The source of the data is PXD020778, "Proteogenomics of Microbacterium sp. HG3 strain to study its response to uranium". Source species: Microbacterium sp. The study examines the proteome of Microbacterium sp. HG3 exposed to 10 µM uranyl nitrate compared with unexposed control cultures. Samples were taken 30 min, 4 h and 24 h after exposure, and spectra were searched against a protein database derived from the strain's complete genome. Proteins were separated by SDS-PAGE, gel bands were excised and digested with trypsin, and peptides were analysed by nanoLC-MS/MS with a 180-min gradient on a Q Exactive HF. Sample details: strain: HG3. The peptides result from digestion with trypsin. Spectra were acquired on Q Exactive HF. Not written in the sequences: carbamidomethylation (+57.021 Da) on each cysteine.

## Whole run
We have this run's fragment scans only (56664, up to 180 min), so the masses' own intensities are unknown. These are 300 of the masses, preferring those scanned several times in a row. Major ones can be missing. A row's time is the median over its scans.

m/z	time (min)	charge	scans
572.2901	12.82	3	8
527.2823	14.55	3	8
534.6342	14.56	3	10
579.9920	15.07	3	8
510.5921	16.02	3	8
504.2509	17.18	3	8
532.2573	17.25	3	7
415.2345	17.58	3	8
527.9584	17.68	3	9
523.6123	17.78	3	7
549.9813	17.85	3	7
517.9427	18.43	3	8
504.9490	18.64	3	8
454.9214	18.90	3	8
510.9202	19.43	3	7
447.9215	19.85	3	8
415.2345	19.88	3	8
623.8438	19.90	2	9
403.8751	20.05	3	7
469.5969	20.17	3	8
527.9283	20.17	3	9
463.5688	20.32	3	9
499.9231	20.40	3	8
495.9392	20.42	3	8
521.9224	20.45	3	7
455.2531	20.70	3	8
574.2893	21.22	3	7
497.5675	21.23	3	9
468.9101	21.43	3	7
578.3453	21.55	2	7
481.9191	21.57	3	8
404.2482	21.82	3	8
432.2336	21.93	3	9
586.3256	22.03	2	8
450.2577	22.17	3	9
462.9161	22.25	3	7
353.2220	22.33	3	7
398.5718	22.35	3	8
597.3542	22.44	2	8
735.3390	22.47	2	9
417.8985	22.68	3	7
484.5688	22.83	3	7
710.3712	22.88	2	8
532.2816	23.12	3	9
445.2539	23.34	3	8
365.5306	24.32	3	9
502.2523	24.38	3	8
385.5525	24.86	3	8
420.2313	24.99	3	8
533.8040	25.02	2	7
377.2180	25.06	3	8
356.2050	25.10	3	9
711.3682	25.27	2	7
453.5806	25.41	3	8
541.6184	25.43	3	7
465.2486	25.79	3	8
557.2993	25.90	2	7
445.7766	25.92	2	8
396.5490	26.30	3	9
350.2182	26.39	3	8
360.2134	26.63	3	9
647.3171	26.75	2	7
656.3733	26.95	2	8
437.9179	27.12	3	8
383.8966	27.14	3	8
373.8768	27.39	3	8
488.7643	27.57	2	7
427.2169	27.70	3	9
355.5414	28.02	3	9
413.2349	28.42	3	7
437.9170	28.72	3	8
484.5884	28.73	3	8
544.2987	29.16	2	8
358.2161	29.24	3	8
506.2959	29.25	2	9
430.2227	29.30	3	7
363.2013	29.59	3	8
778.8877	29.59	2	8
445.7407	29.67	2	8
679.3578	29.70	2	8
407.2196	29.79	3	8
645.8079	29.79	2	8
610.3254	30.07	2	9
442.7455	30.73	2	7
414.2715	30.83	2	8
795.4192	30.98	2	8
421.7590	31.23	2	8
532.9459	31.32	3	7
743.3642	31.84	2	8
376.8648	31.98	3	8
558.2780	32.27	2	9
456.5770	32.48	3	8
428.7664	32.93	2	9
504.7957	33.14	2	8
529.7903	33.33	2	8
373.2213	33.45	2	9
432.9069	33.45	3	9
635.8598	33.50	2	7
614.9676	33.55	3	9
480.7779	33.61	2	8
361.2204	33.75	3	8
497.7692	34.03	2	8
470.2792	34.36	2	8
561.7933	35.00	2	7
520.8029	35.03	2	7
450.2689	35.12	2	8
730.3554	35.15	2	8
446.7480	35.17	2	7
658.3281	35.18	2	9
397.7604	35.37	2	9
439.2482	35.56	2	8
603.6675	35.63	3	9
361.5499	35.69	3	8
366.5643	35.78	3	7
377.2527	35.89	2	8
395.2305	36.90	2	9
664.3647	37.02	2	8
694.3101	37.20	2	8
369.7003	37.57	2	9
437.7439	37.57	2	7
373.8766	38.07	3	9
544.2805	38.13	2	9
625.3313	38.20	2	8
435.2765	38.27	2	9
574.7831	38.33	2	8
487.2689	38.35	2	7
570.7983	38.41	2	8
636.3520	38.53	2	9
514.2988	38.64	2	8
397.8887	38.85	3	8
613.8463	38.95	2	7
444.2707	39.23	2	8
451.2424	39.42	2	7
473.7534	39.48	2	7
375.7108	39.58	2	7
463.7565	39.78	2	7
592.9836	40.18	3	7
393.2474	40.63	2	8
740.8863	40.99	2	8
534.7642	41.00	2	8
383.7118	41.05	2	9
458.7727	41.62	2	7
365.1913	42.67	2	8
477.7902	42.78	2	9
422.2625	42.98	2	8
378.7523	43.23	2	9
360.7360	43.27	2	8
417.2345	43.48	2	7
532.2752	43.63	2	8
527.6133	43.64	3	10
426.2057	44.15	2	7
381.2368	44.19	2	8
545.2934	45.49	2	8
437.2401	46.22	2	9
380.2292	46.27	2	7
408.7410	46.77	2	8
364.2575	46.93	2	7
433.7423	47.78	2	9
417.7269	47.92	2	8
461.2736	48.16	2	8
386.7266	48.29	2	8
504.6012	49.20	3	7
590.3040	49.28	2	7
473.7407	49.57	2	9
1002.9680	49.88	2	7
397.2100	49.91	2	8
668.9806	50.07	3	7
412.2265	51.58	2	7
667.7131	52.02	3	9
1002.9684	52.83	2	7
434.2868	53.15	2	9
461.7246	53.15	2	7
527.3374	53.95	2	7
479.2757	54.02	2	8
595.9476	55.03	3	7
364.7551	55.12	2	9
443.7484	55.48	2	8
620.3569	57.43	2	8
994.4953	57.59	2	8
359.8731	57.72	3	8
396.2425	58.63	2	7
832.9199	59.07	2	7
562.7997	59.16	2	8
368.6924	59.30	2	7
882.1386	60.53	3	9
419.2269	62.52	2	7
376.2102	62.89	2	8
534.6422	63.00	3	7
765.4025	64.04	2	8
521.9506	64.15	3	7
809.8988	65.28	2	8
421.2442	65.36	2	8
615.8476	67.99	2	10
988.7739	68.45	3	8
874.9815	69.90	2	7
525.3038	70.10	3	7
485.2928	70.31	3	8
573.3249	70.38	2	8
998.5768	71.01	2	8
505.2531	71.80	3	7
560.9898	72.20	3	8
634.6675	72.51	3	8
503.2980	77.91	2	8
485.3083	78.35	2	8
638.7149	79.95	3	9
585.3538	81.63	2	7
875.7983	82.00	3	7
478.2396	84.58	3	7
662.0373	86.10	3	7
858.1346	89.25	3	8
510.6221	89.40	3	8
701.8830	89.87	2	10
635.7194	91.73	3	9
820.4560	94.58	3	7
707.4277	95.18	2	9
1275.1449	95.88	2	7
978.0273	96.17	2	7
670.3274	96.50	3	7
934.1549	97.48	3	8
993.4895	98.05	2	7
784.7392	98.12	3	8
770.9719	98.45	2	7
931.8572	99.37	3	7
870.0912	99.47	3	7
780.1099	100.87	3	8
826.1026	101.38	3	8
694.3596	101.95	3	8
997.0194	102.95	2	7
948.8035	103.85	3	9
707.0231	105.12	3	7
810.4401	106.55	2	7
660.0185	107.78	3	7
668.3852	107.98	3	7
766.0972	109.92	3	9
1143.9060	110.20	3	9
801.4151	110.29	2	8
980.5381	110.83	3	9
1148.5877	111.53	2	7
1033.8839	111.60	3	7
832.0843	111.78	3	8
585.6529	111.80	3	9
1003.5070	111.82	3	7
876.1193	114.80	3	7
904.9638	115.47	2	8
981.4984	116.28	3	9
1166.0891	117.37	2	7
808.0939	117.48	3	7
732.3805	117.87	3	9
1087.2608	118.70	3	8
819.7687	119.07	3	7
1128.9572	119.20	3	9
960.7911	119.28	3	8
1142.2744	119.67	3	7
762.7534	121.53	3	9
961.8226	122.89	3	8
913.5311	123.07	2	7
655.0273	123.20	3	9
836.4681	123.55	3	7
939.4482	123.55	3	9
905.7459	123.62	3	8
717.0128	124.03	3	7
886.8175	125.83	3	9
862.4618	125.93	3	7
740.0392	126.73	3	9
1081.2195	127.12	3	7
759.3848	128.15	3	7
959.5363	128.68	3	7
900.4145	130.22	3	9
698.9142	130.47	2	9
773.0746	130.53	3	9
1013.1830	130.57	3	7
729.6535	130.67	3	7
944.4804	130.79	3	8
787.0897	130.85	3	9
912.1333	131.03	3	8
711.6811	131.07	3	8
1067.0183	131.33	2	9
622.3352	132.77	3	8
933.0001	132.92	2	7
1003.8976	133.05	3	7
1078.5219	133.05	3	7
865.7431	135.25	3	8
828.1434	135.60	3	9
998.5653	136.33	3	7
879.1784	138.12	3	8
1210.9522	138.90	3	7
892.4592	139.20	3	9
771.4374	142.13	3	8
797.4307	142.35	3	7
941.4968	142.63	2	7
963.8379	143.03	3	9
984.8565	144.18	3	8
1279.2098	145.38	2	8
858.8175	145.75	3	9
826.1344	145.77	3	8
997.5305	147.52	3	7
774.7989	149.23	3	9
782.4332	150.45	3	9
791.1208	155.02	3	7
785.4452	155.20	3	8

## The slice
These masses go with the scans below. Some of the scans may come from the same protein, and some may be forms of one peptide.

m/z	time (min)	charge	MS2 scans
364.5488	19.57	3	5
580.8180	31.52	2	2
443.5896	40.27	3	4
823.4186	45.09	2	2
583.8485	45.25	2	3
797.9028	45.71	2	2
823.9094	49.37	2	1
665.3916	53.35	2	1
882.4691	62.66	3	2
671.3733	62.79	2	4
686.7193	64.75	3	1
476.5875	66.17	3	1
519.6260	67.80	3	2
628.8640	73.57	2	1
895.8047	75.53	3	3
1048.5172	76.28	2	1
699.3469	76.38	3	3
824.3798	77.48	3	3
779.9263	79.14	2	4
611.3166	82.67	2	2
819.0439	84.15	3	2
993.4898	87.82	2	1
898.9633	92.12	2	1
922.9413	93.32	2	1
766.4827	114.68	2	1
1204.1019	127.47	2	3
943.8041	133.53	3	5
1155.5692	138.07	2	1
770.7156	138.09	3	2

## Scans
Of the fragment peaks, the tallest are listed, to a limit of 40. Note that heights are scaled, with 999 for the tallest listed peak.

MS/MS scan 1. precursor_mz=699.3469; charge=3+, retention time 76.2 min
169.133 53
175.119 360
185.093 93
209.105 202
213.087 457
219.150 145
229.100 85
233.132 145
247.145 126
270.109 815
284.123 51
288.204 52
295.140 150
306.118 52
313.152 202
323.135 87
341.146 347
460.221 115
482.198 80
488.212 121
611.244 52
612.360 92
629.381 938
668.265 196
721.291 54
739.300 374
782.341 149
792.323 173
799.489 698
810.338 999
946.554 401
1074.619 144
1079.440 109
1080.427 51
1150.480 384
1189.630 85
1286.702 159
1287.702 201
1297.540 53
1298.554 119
Likeliest peptide: HADGTEGAAPDGAFVAPMLLR
Confidence: firm
Competing matches: nothing close
Identified fragments:
175.12 → y_1
185.09 → PD-28 internal
209.11 → b_2
213.09 → PD internal
219.15 → FV-28 internal
229.10 → PM internal
247.15 → FV internal
270.11 → PDG internal
284.12 → APD internal
288.20 → y_2
306.12 → b_3-18
341.15 → APDG internal
482.20 → b_5
488.21 → PDGAF internal
611.24 → b_6
612.36 → y_5-17
629.38 → y_5
668.27 → b_7
721.29 → b_8-18
739.30 → b_8
782.34 → a_9
792.32 → b_9-18
799.49 → y_7
810.34 → b_9
946.55 → y_8
1074.62 → y_10
1079.44 → b_12
1150.48 → b_13
1189.63 → y_11
1286.70 → y_12
1287.70 → y_12 M+1
1297.54 → b_14

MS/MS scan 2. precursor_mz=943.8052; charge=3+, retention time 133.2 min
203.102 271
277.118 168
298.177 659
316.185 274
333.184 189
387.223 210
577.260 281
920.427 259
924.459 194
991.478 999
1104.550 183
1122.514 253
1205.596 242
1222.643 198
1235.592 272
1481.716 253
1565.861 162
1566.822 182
Likeliest peptide: SGGHLDPGAASTAILFETLAETIEDSAR
Confidence: good
Competing matches: nothing close
Identified fragments:
277.12 → FE internal
333.18 → y_3
577.26 → y_5
920.43 → y_8
991.48 → y_9
1104.55 → y_10
1122.51 → b_13
1205.60 → y_11
1235.59 → b_14
1481.72 → y_13

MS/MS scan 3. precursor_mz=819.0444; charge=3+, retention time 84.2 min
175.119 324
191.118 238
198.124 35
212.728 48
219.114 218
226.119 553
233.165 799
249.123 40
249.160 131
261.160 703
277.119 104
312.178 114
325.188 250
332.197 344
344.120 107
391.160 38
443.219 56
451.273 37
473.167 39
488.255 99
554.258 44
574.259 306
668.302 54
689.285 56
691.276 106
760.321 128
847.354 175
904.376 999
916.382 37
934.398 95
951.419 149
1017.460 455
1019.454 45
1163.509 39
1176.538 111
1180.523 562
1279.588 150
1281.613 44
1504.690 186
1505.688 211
Likeliest peptide: IFAFENGGDPQVYIGSADMMHR
Confidence: firm
Competing matches: nothing close
Identified fragments:
175.12 → y_1
191.12 → FA-28 internal
198.12 → PQ-28 internal
219.11 → FA internal
226.12 → PQ internal
233.17 → a_2
249.12 → FE-28 internal
261.16 → b_2
277.12 → FE internal
312.18 → y_2
325.19 → PQV internal
332.20 → b_3
344.12 → NGGD internal
391.16 → FEN internal
443.22 → y_3
574.26 → y_4
689.29 → y_5
760.32 → y_6
847.35 → y_7
904.38 → y_8
934.40 → b_9-17
951.42 → b_9
1017.46 → y_9
1176.54 → b_11
1180.52 → y_10
1279.59 → y_11
1504.69 → y_13
1505.69 → y_13 M+1

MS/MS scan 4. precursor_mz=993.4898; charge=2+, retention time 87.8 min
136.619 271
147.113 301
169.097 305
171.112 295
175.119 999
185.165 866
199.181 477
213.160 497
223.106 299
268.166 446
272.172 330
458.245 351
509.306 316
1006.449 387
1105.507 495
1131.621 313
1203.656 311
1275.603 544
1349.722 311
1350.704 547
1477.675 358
Likeliest peptide: none found

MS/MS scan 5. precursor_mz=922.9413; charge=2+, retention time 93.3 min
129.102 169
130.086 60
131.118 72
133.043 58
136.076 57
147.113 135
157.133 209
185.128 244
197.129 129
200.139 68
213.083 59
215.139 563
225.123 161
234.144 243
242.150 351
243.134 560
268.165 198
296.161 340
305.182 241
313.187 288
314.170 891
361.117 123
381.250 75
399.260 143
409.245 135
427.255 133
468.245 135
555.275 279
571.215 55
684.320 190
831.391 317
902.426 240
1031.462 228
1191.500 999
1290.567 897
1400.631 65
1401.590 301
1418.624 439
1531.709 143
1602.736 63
Likeliest peptide: ELALQVCEAFESYASK
Confidence: firm
Competing matches: nothing close
From: ATP-dependent RNA helicase DeaD (deaD, A0AAD4A0C5, Microbacterium maritypicum)
Identified fragments:
129.10 → y_1-18
130.09 → y_1-17
133.04 → immonium C(cam)
136.08 → immonium Y
147.11 → y_1
157.13 → LA-28 internal
185.13 → LA internal
215.14 → a_2
225.12 → b_2-18
234.14 → y_2
242.15 → LQ internal
243.13 → b_2
296.16 → b_3-18
305.18 → y_3
313.19 → ALQ internal
314.17 → b_3
361.12 → CEA internal
399.26 → a_4
409.25 → b_4-18
427.26 → b_4
468.25 → y_4
555.28 → y_5
684.32 → y_6
831.39 → y_7
902.43 → y_8
1031.46 → y_9
1191.50 → y_10
1290.57 → y_11
1401.59 → y_12-17
1418.62 → y_12
1531.71 → y_13
1602.74 → y_14

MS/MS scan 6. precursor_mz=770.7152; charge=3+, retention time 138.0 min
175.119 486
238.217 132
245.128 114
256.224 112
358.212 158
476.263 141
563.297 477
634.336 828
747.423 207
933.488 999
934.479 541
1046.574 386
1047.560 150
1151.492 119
Likeliest peptide: IDETFGEDPFLIGELASAMVR
Confidence: good
Competing matches: nothing close
From: Glycoside hydrolase family 3 C-terminal domain-containing protein (NMQ05_01810, A0ACD4B782, Microbacterium maritypicum)
Identified fragments:
175.12 → y_1
245.13 → PF internal
358.21 → PFL internal
476.26 → y_4
563.30 → y_5
634.34 → y_6
747.42 → y_7
933.49 → y_9
1046.57 → y_10
1151.49 → b_10

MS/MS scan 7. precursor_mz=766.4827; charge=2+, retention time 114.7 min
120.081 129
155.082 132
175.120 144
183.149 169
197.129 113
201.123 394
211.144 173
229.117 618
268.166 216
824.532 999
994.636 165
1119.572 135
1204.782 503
Likeliest peptide: VEVPLGLPLLVGGIR
Confidence: good
Competing matches: nothing close
From: ABC transporter permease (F6W70_16325, A0AAD3X1F4, Microbacterium maritypicum)
Identified fragments:
175.12 → y_1
183.15 → PL-28 internal
197.13 → VP internal
201.12 → a_2
211.14 → PL internal
229.12 → b_2
268.17 → PLG internal
824.53 → y_8
994.64 → y_10
1204.78 → y_12

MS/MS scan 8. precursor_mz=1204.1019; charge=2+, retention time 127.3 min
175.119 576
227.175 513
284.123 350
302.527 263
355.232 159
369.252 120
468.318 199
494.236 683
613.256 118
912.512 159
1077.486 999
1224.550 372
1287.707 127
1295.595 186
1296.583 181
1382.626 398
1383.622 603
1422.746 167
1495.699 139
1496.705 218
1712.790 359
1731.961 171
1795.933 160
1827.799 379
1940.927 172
Likeliest peptide: LLVAALDSELSAFPEELDGFDR
Confidence: good
Competing matches: nothing close
Identified fragments:
175.12 → y_1
227.18 → b_2
355.23 → LVAA internal
468.32 → b_5
494.24 → y_4
912.51 → b_9
1077.49 → y_9
1224.55 → y_10
1295.60 → y_11
1382.63 → y_12
1383.62 → y_12 M+1
1495.70 → y_13
1496.71 → y_13 M+1

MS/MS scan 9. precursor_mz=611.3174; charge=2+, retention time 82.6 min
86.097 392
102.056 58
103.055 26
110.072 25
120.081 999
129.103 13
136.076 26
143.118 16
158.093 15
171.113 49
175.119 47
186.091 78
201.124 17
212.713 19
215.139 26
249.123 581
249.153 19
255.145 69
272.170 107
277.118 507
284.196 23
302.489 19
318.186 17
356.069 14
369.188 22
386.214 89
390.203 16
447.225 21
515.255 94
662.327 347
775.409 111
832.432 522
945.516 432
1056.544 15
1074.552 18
Likeliest peptide: FELGLFENPR
Confidence: firm
Competing matches: nothing close
From: Glycoside hydrolase family 3 C-terminal domain-containing protein (NMQ05_01810, A0ACD4B782, Microbacterium maritypicum)
Identified fragments:
86.10 → immonium L/I
102.06 → immonium E
120.08 → immonium F
143.12 → LG-28 internal
158.09 → y_1-17
171.11 → LG internal
175.12 → y_1
249.12 → a_2
255.15 → y_2-17
272.17 → y_2
277.12 → b_2
284.20 → LGL internal
369.19 → y_3-17
386.21 → y_3
390.20 → b_3
447.23 → b_4
515.26 → y_4
662.33 → y_5
775.41 → y_6
832.43 → y_7
945.52 → y_8
1056.54 → y_9-18
1074.55 → y_9

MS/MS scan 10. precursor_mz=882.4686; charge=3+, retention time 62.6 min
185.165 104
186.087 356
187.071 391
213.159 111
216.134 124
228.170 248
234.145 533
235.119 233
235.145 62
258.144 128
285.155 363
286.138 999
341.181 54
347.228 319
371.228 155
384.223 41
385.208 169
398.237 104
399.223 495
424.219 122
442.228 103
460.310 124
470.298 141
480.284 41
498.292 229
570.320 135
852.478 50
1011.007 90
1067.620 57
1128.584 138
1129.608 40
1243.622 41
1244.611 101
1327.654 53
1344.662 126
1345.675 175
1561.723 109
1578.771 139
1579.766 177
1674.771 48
Likeliest peptide: no confident match
Some peaks fit a peptide that may have been co-isolated: GQVIVKPGSVTPHTDFEGTAYILSK/3 at m/z 882.14, with b_2 186.09, y_2 234.15, b_3 285.16, y_3 347.23, b_4 398.24, y_4 460.31, y_8 852.48, y_11 1243.62, y_12 1344.66, y_14 1578.77

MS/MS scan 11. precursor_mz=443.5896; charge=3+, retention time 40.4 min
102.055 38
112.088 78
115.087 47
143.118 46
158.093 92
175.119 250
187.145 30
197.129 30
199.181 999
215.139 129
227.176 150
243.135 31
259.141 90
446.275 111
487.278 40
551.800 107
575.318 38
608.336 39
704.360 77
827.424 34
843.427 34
Likeliest peptide: LIELREEGLTR
Confidence: firm
Competing matches: nothing close
Identified fragments:
102.06 → immonium E
112.09 → immonium R-17
158.09 → y_1-17
175.12 → y_1
187.15 → LT-28 internal
197.13 → LT-18 internal
199.18 → a_2
215.14 → LT internal
227.18 → b_2
243.14 → IE internal
259.14 → y_2-17
446.28 → y_4
487.28 → y_8(2+)
551.80 → y_9(2+)
575.32 → y_5
608.34 → y_10(2+)
704.36 → y_6

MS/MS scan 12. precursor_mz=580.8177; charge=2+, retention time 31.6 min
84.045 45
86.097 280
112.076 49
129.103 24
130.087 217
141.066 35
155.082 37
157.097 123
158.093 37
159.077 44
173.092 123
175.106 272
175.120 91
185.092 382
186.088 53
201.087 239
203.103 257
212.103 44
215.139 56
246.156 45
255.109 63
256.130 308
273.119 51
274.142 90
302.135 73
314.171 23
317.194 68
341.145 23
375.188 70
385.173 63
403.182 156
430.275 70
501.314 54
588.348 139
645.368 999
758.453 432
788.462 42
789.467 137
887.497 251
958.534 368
Likeliest peptide: TTAEIGSAIAAR
Confidence: firm
Competing matches: nothing close
Identified fragments:
84.05 → immonium E-18
86.10 → immonium L/I
141.07 → SA-18 internal
155.08 → TA-18 internal
158.09 → y_1-17
159.08 → SA internal
173.09 → TA internal
175.11 → a_2
175.12 → y_1
185.09 → b_2-18
201.09 → AE internal
203.10 → b_2
246.16 → y_2
256.13 → b_3-18
274.14 → b_3
302.14 → TAE internal
314.17 → AEI internal
317.19 → y_3
375.19 → a_4
385.17 → b_4-18
403.18 → b_4
430.28 → y_4
501.31 → y_5
588.35 → y_6
645.37 → y_7
758.45 → y_8
887.50 → y_9
958.53 → y_10

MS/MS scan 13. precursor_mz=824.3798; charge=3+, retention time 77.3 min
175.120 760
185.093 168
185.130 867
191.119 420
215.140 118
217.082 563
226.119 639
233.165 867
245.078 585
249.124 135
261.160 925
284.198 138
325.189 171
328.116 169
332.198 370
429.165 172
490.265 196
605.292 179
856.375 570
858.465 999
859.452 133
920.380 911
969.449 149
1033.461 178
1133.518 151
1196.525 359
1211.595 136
Compared with scan 3, this peptide measures about 16.01 Da heavier. The peaks in common include scan 3's b_2, b_3 and y_1. Moved by the same mass: scan 3's y_8 to 920.38, y_9 to 1033.46, y_10 to 1196.53.
Likeliest peptide: IFAFENGGDPQVYIGSADM(+15.99)MHR
Confidence: fair
Competing matches: IFAFENGGDPQVYIGSADMM(+15.99)HR (speculative)
Identified fragments, taking the likeliest candidate:
175.12 → y_1
233.17 → a_2
261.16 → b_2
325.19 → PQV internal
332.20 → b_3
856.38 → y_8-64
920.38 → y_8
1033.46 → y_9
1196.53 → y_10

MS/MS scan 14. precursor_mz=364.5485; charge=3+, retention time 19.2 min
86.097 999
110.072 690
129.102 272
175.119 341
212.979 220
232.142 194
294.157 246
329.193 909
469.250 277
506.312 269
Likeliest peptide: GVHVIVGTPGR
Confidence: firm
Competing matches: nothing close
From: ATP-dependent RNA helicase DeaD (deaD, A0AAD4A0C5, Microbacterium maritypicum)
Identified fragments:
86.10 → immonium L/I
110.07 → immonium H
129.10 → a_2
175.12 → y_1
232.14 → y_2
294.16 → b_3
329.19 → y_3
469.25 → y_5-18
506.31 → b_5

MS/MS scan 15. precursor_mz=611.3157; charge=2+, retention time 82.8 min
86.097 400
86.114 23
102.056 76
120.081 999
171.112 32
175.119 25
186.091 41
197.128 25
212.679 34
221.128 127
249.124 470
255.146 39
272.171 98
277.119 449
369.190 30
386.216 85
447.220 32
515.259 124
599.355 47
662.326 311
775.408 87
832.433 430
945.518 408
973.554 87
Same precursor as scan 9 and at about the same time. Shared peaks include scan 9's y_1, y_2, y_3, y_4, y_5, y_6, y_7 and y_8.
Likeliest peptide: FELGLFENPR
Confidence: firm
Competing matches: nothing close
From: Glycoside hydrolase family 3 C-terminal domain-containing protein (NMQ05_01810, A0ACD4B782, Microbacterium maritypicum)
Identified fragments:
86.10 → immonium L/I
102.06 → immonium E
120.08 → immonium F
171.11 → LG internal
175.12 → y_1
249.12 → a_2
255.15 → y_2-17
272.17 → y_2
277.12 → b_2
369.19 → y_3-17
386.22 → y_3
447.22 → b_4
515.26 → y_4
662.33 → y_5
775.41 → y_6
832.43 → y_7
945.52 → y_8

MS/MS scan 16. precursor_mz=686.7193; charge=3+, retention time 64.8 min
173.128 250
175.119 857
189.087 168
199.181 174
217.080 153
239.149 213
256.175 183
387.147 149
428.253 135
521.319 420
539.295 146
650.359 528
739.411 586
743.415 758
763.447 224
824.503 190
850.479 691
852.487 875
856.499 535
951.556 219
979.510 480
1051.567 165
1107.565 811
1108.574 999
Likeliest peptide: VRPGELSLVGAESIEAFKR
Confidence: firm
Competing matches: nothing close
Identified fragments:
175.12 → y_1
189.09 → ES-28 internal
217.08 → ES internal
239.15 → b_2-17
256.18 → b_2
521.32 → y_4
539.30 → b_5
650.36 → y_5
739.41 → b_7
763.45 → y_6
850.48 → y_7
852.49 → b_8
951.56 → b_9
979.51 → y_8
1107.57 → y_10
1108.57 → y_10 M+1

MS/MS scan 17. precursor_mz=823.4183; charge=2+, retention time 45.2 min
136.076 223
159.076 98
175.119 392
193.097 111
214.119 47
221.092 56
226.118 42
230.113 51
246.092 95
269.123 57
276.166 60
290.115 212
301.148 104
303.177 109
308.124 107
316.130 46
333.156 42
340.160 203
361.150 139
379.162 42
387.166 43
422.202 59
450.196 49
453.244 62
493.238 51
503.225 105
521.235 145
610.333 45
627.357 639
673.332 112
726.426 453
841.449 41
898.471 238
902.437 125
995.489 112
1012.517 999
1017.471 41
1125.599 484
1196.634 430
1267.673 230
Likeliest peptide: GYSAAAINGDVPQVQR
Confidence: firm
Competing matches: nothing close
From: ATP-dependent RNA helicase DeaD (deaD, A0AAD4A0C5, Microbacterium maritypicum)
Identified fragments:
136.08 → immonium Y
159.08 → SA internal
175.12 → y_1
193.10 → a_2
214.12 → AAA internal
221.09 → b_2
226.12 → PQ internal
230.11 → SAA internal
290.12 → b_3-18
301.15 → SAAA internal
303.18 → y_2
308.12 → b_3
361.15 → b_4-18
379.16 → b_4
422.20 → a_5
450.20 → b_5
453.24 → PQVQ internal
493.24 → a_6
503.23 → b_6-18
521.24 → b_6
610.33 → y_5-17
627.36 → y_5
726.43 → y_6
841.45 → y_7
898.47 → y_8
995.49 → y_9-17
1012.52 → y_9
1125.60 → y_10
1196.63 → y_11
1267.67 → y_12

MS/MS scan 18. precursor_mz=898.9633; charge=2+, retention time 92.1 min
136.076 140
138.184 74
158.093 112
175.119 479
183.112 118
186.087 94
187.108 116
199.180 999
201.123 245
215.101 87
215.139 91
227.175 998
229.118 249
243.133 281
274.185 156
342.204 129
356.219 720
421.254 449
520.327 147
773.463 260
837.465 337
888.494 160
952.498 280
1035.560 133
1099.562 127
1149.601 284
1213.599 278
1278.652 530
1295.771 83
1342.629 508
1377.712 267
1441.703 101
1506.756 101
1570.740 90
Likeliest peptide: ILEVENFDGM(+15.99)IVFVR
Confidence: firm
Competing matches: nothing close
From: ATP-dependent RNA helicase DeaD (deaD, A0AAD4A0C5, Microbacterium maritypicum)
Identified fragments:
158.09 → y_1-17
175.12 → y_1
199.18 → a_2
201.12 → EV-28 internal
215.14 → LE-28 internal
227.18 → b_2
229.12 → EV internal
243.13 → LE internal
274.19 → y_2
342.20 → LEV internal
356.22 → b_3
421.25 → y_3
520.33 → y_4
773.46 → y_7-64
837.47 → y_7
888.49 → y_8-64
952.50 → y_8
1035.56 → y_9-64
1099.56 → y_9
1149.60 → y_10-64
1213.60 → y_10
1278.65 → y_11-64
1342.63 → y_11
1377.71 → y_12-64
1441.70 → y_12
1506.76 → y_13-64
1570.74 → y_13

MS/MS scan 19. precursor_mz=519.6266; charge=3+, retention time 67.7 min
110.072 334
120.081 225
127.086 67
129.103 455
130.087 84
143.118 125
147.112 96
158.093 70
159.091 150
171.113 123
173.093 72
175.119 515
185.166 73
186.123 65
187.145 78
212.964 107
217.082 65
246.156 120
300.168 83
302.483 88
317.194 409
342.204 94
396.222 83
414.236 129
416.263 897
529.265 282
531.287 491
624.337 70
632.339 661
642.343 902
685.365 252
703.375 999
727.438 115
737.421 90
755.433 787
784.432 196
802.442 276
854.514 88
Likeliest peptide: DGKLDILVATDVAAR
Confidence: firm
Competing matches: nothing close
From: ATP-dependent RNA helicase DeaD (deaD, A0AAD4A0C5, Microbacterium maritypicum)
Identified fragments:
143.12 → VA-28 internal
158.09 → y_1-17
171.11 → VA internal
173.09 → AT internal
175.12 → y_1
186.12 → GK internal
217.08 → TD internal
246.16 → y_2
300.17 → y_3-17
317.19 → y_3
342.20 → LDI internal
396.22 → b_4-18
414.24 → b_4
416.26 → y_4
529.27 → b_5
531.29 → y_5
624.34 → b_6-18
632.34 → y_6
642.34 → b_6
685.37 → y_7-18
703.38 → y_7
727.44 → a_7
737.42 → b_7-18
755.43 → b_7
784.43 → y_8-18
802.44 → y_8

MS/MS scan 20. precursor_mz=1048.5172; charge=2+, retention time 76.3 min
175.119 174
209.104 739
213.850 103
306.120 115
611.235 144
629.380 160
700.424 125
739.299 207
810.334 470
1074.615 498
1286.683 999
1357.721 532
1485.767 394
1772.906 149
Same neutral mass as scan 1, in a different charge state and at about the same time. Shared peaks include that scan's b_2, b_6, b_8, b_9, y_1, y_5, y_10 and y_12.
Likeliest peptide: HADGTEGAAPDGAFVAPMLLR
Confidence: good
Competing matches: nothing close
Identified fragments:
175.12 → y_1
209.10 → b_2
306.12 → b_3-18
611.24 → b_6
629.38 → y_5
700.42 → y_6
739.30 → b_8
810.33 → b_9
1074.62 → y_10
1286.68 → y_12
1357.72 → y_13
1485.77 → y_15
1772.91 → y_18

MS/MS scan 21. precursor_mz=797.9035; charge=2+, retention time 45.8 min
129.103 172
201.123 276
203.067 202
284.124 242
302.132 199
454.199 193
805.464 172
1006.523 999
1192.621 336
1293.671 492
Likeliest peptide: DSVTSVSWTDKELK
Confidence: good
Competing matches: nothing close
From: Glycoside hydrolase family 3 C-terminal domain-containing protein (NMQ05_01810, A0ACD4B782, Microbacterium maritypicum)
Identified fragments:
129.10 → y_1-18
201.12 → VT internal
203.07 → b_2
284.12 → b_3-18
302.13 → b_3
1006.52 → y_8
1192.62 → y_10
1293.67 → y_11

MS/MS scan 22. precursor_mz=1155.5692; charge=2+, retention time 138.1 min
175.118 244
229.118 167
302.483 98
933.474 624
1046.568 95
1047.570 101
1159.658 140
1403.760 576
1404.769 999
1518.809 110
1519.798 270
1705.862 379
The same neutral mass as scan 6, in a different charge state and at about the same time. Shared peaks include that scan's y_1, y_9 and y_10.
Likeliest peptide: IDETFGEDPFLIGELASAMVR
Confidence: good
Competing matches: nothing close
From: Glycoside hydrolase family 3 C-terminal domain-containing protein (NMQ05_01810, A0ACD4B782, Microbacterium maritypicum)
Identified fragments:
175.12 → y_1
229.12 → b_2
933.47 → y_9
1046.57 → y_10
1047.57 → y_10 M+1
1159.66 → y_11
1403.76 → y_13
1518.81 → y_14

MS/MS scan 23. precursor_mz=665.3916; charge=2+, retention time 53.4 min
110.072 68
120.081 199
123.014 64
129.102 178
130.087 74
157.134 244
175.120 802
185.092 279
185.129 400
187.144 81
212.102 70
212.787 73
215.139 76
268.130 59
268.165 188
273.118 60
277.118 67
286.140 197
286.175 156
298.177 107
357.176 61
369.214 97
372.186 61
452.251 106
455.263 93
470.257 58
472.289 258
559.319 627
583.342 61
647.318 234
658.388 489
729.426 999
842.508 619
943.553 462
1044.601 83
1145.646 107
Likeliest peptide: LATTTLAVSPSLR
Confidence: firm
Competing matches: nothing close
Identified fragments:
157.13 → a_2
175.12 → y_1
185.09 → SP internal
185.13 → b_2
187.14 → TL-28 internal
215.14 → TL internal
268.17 → b_3-18
286.18 → b_3
298.18 → PSL internal
369.21 → b_4-18
455.26 → y_4-17
470.26 → b_5-18
472.29 → y_4
559.32 → y_5
583.34 → b_6-18
658.39 → y_6
729.43 → y_7
842.51 → y_8
943.55 → y_9
1044.60 → y_10
1145.65 → y_11

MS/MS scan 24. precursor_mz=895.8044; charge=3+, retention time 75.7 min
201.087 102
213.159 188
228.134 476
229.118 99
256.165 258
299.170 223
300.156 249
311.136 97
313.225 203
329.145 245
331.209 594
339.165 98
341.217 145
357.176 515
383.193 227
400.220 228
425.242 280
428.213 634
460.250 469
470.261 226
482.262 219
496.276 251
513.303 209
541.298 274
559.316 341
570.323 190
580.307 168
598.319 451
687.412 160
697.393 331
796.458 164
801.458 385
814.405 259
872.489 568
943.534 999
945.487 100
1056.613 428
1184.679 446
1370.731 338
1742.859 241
Likeliest peptide: AGVEALGVVFGGSGNGEQIAANKVEGVR
Confidence: firm
Competing matches: nothing close
Identified fragments:
201.09 → EA internal
228.13 → b_3
229.12 → VE internal
256.17 → GVV internal
300.16 → VEA internal
331.21 → y_3
339.17 → b_4-18
341.22 → ALGV internal
357.18 → b_4
400.22 → a_5
428.21 → b_5
460.25 → y_4
513.30 → a_6
541.30 → b_6
559.32 → y_5
570.32 → a_7
580.31 → b_7-18
598.32 → b_7
687.41 → y_6
697.39 → b_8
796.46 → b_9
801.46 → y_7
872.49 → y_8
943.53 → b_10
945.49 → y_19(2+)
1056.61 → y_10
1184.68 → y_11
1370.73 → y_13
1742.86 → b_19

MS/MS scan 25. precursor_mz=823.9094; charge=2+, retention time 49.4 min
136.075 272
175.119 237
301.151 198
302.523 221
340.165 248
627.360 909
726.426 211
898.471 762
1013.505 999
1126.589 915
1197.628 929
Compared with scan 17, this peptide measures about 0.98 Da heavier. The peaks in common include scan 17's y_1, y_5, y_6 and y_8. Moved by the same mass: scan 17's y_9 to 1013.51, y_10 to 1126.59, y_11 to 1197.63.
Likeliest peptide: GYSAAAIN(+0.98)GDVPQVQR
Confidence: good
Competing matches: nothing close
From: ATP-dependent RNA helicase DeaD (deaD, A0AAD4A0C5, Microbacterium maritypicum)
Identified fragments:
136.08 → immonium Y
175.12 → y_1
301.15 → SAAA internal
627.36 → y_5
726.43 → y_6
898.47 → y_8
1013.51 → y_9
1126.59 → y_10
1197.63 → y_11

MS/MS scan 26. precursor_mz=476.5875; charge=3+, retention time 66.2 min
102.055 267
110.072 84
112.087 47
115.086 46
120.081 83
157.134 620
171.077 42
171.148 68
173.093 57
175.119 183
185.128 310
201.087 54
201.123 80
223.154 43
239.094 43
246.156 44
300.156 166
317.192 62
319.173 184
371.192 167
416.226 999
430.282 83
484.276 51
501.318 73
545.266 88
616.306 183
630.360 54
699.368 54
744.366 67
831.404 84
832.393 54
Likeliest peptide: ALADIISGAAEPSGR
Confidence: firm
Competing matches: nothing close
From: Glycoside hydrolase family 3 C-terminal domain-containing protein (NMQ05_01810, A0ACD4B782, Microbacterium maritypicum)
Identified fragments:
102.06 → immonium E
112.09 → immonium R-17
157.13 → a_2
173.09 → AE-28 internal
175.12 → y_1
185.13 → b_2
201.09 → AE internal
201.12 → IS internal
300.16 → LAD internal
319.17 → y_3
371.19 → b_4
416.23 → y_4
484.28 → b_5
545.27 → y_5
616.31 → y_6
744.37 → y_8
831.40 → y_9

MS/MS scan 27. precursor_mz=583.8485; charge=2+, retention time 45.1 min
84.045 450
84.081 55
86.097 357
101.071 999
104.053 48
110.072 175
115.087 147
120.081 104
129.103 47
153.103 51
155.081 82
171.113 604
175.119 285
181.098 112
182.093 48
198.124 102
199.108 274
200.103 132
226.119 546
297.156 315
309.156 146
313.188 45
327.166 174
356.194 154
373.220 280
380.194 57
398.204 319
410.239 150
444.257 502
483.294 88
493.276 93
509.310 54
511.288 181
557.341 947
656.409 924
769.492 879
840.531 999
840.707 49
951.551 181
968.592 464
Likeliest peptide: TPQALVLAPTR
Confidence: firm
Competing matches: nothing close
From: ATP-dependent RNA helicase DeaD (deaD, A0AAD4A0C5, Microbacterium maritypicum)
Identified fragments:
84.05 → immonium Q-17
86.10 → immonium L/I
101.07 → immonium Q
171.11 → a_2
175.12 → y_1
181.10 → b_2-18
198.12 → PQ-28 internal
199.11 → b_2
200.10 → QA internal
226.12 → PQ internal
297.16 → PQA internal
309.16 → b_3-18
313.19 → QAL internal
327.17 → b_3
356.19 → y_3-17
373.22 → y_3
380.19 → b_4-18
398.20 → b_4
410.24 → PQAL internal
444.26 → y_4
483.29 → a_5
493.28 → b_5-18
509.31 → PQALV internal
511.29 → b_5
557.34 → y_5
656.41 → y_6
769.49 → y_7
840.53 → y_8
968.59 → y_9

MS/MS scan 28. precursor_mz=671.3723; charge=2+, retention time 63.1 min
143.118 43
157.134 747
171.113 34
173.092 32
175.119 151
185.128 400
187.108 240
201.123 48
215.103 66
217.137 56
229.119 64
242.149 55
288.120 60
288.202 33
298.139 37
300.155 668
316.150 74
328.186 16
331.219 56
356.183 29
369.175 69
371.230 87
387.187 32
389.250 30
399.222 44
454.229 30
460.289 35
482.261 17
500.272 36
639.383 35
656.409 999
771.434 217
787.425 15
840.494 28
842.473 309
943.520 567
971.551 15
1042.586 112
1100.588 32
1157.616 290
Likeliest peptide: AIDVTADPVATLR
Confidence: firm
Competing matches: nothing close
Identified fragments:
143.12 → VA-28 internal
157.13 → a_2
171.11 → VA internal
173.09 → TA internal
175.12 → y_1
185.13 → b_2
187.11 → DV-28 internal
201.12 → VT internal
215.10 → DV internal
229.12 → ID internal
288.12 → TAD internal
288.20 → y_2
298.14 → DVT-18 internal
300.16 → b_3
316.15 → DVT internal
328.19 → IDV internal
371.23 → a_4
387.19 → DVTA internal
389.25 → y_3
399.22 → b_4
460.29 → y_4
482.26 → b_5-18
500.27 → b_5
639.38 → y_6-17
656.41 → y_6
771.43 → y_7
842.47 → y_8
943.52 → y_9
1042.59 → y_10
1157.62 → y_11

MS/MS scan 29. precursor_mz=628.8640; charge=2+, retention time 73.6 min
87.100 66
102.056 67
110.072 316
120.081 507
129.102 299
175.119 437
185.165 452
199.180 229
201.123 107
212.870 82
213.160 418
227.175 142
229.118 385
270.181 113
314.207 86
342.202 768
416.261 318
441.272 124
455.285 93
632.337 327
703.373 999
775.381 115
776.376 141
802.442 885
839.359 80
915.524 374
Compared with scan 19, the neutral mass is about 300.14 Da lighter. The peaks in common include scan 19's y_1, y_4, y_6, y_7 and y_8. Shifted by that mass: that scan's b_5 to 229.12 (b_2 here), b_6 to 342.20 (b_3 here), b_7 to 455.29 (b_4 here).
Likeliest peptide: LDILVATDVAAR
Confidence: firm
Competing matches: nothing close
From: ATP-dependent RNA helicase DeaD (deaD, A0AAD4A0C5, Microbacterium maritypicum)
Identified fragments:
175.12 → y_1
185.17 → LV-28 internal
199.18 → IL-28 internal
201.12 → a_2
213.16 → LV internal
227.18 → IL internal
229.12 → b_2
314.21 → a_3
342.20 → b_3
416.26 → y_4
441.27 → DILV internal
455.29 → b_4
632.34 → y_6
703.37 → y_7
802.44 → y_8
915.52 → y_9

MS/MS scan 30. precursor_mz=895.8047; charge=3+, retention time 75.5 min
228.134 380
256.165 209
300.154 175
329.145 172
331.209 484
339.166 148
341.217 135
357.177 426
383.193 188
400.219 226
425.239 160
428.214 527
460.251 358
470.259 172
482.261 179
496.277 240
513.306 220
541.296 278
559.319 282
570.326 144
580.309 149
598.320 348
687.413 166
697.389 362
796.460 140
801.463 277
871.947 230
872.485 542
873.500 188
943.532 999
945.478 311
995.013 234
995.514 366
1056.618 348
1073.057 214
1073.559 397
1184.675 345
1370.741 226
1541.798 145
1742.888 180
Same precursor as scan 24 and at about the same time. Shared peaks include that scan's y_4, y_5, y_6, y_7, y_10, y_11, y_13 and y_19(2+).
Likeliest peptide: AGVEALGVVFGGSGNGEQIAANKVEGVR
Confidence: firm
Competing matches: nothing close
Identified fragments:
228.13 → b_3
256.17 → GVV internal
300.15 → VEA internal
331.21 → y_3
339.17 → b_4-18
341.22 → ALGV internal
357.18 → b_4
400.22 → a_5
428.21 → b_5
460.25 → y_4
513.31 → a_6
541.30 → b_6
559.32 → y_5
570.33 → a_7
580.31 → b_7-18
598.32 → b_7
687.41 → y_6
697.39 → b_8
796.46 → b_9
801.46 → y_7
871.95 → y_18(2+)
943.53 → b_10
945.48 → y_19(2+)
995.01 → y_20(2+)
995.51 → y_20(2+) M+1
1056.62 → y_10
1073.06 → y_22(2+)
1073.56 → y_22(2+) M+1
1184.68 → y_11
1370.74 → y_13
1541.80 → y_15
1742.89 → b_19

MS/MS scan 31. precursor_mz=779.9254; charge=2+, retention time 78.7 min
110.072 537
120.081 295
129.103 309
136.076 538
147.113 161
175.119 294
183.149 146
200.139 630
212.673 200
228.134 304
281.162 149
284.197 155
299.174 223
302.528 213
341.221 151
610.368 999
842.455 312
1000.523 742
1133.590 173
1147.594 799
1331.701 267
Likeliest peptide: QVALFSATMPPQIR
Confidence: firm
Competing matches: nothing close
From: ATP-dependent RNA helicase DeaD (deaD, A0AAD4A0C5, Microbacterium maritypicum)
Identified fragments:
120.08 → immonium F
175.12 → y_1
200.14 → a_2
228.13 → b_2
281.16 → b_3-18
284.20 → VAL internal
299.17 → b_3
610.37 → y_5
842.46 → y_7
1000.52 → y_9
1147.59 → y_10

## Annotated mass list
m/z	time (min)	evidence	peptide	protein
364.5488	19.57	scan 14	GVHVIVGTPGR	deaD
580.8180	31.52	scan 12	TTAEIGSAIAAR	-
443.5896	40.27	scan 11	LIELREEGLTR	-
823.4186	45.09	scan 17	GYSAAAINGDVPQVQR	deaD
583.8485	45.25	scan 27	TPQALVLAPTR	deaD
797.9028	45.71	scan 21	DSVTSVSWTDKELK	Glycoside hydrolase family 3 C-terminal domain-containing protein (A0ACD4B782)
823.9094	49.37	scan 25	GYSAAAIN(+0.98)GDVPQVQR	deaD
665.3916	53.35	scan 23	LATTTLAVSPSLR	-
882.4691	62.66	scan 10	no label	-
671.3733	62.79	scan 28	AIDVTADPVATLR	-
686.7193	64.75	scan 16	VRPGELSLVGAESIEAFKR	-
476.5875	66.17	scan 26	ALADIISGAAEPSGR	Glycoside hydrolase family 3 C-terminal domain-containing protein (A0ACD4B782)
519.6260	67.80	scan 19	DGKLDILVATDVAAR	deaD
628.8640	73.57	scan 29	LDILVATDVAAR	deaD
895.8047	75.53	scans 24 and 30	AGVEALGVVFGGSGNGEQIAANKVEGVR	-
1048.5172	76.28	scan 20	HADGTEGAAPDGAFVAPMLLR	-
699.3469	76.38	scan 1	HADGTEGAAPDGAFVAPMLLR	-
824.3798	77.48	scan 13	IFAFENGGDPQVYIGSADM(+15.99)MHR (site uncertain)	-
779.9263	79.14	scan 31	QVALFSATMPPQIR	deaD
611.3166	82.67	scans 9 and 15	FELGLFENPR	Glycoside hydrolase family 3 C-terminal domain-containing protein (A0ACD4B782)
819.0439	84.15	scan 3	IFAFENGGDPQVYIGSADMMHR	-
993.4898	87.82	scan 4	no label	-
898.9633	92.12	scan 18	ILEVENFDGM(+15.99)IVFVR	deaD
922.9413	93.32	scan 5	ELALQVCEAFESYASK	deaD
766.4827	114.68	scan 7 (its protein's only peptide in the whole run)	VEVPLGLPLLVGGIR	ABC transporter permease (A0AAD3X1F4) (rests on one peptide)
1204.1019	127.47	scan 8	LLVAALDSELSAFPEELDGFDR	-
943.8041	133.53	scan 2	SGGHLDPGAASTAILFETLAETIEDSAR	-
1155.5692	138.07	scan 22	IDETFGEDPFLIGELASAMVR	Glycoside hydrolase family 3 C-terminal domain-containing protein (A0ACD4B782)
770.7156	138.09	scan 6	IDETFGEDPFLIGELASAMVR	Glycoside hydrolase family 3 C-terminal domain-containing protein (A0ACD4B782)

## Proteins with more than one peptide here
- Scans 5, 14, 17, 18, 19, 25, 27, 29 and 31: 8 peptides of ATP-dependent RNA helicase DeaD (deaD, A0AAD4A0C5, Microbacterium maritypicum). These scans cover residues 81-107, 132-142, 189-202, 246-260, 276-291 and 300-314 of its 608 residues.
- Scans 6, 9, 15, 21, 22 and 26: 4 peptides of Glycoside hydrolase family 3 C-terminal domain-containing protein (NMQ05_01810, A0ACD4B782, Microbacterium maritypicum). These scans cover residues 153-173, 338-347, 571-585 and 674-687 of its 748 residues.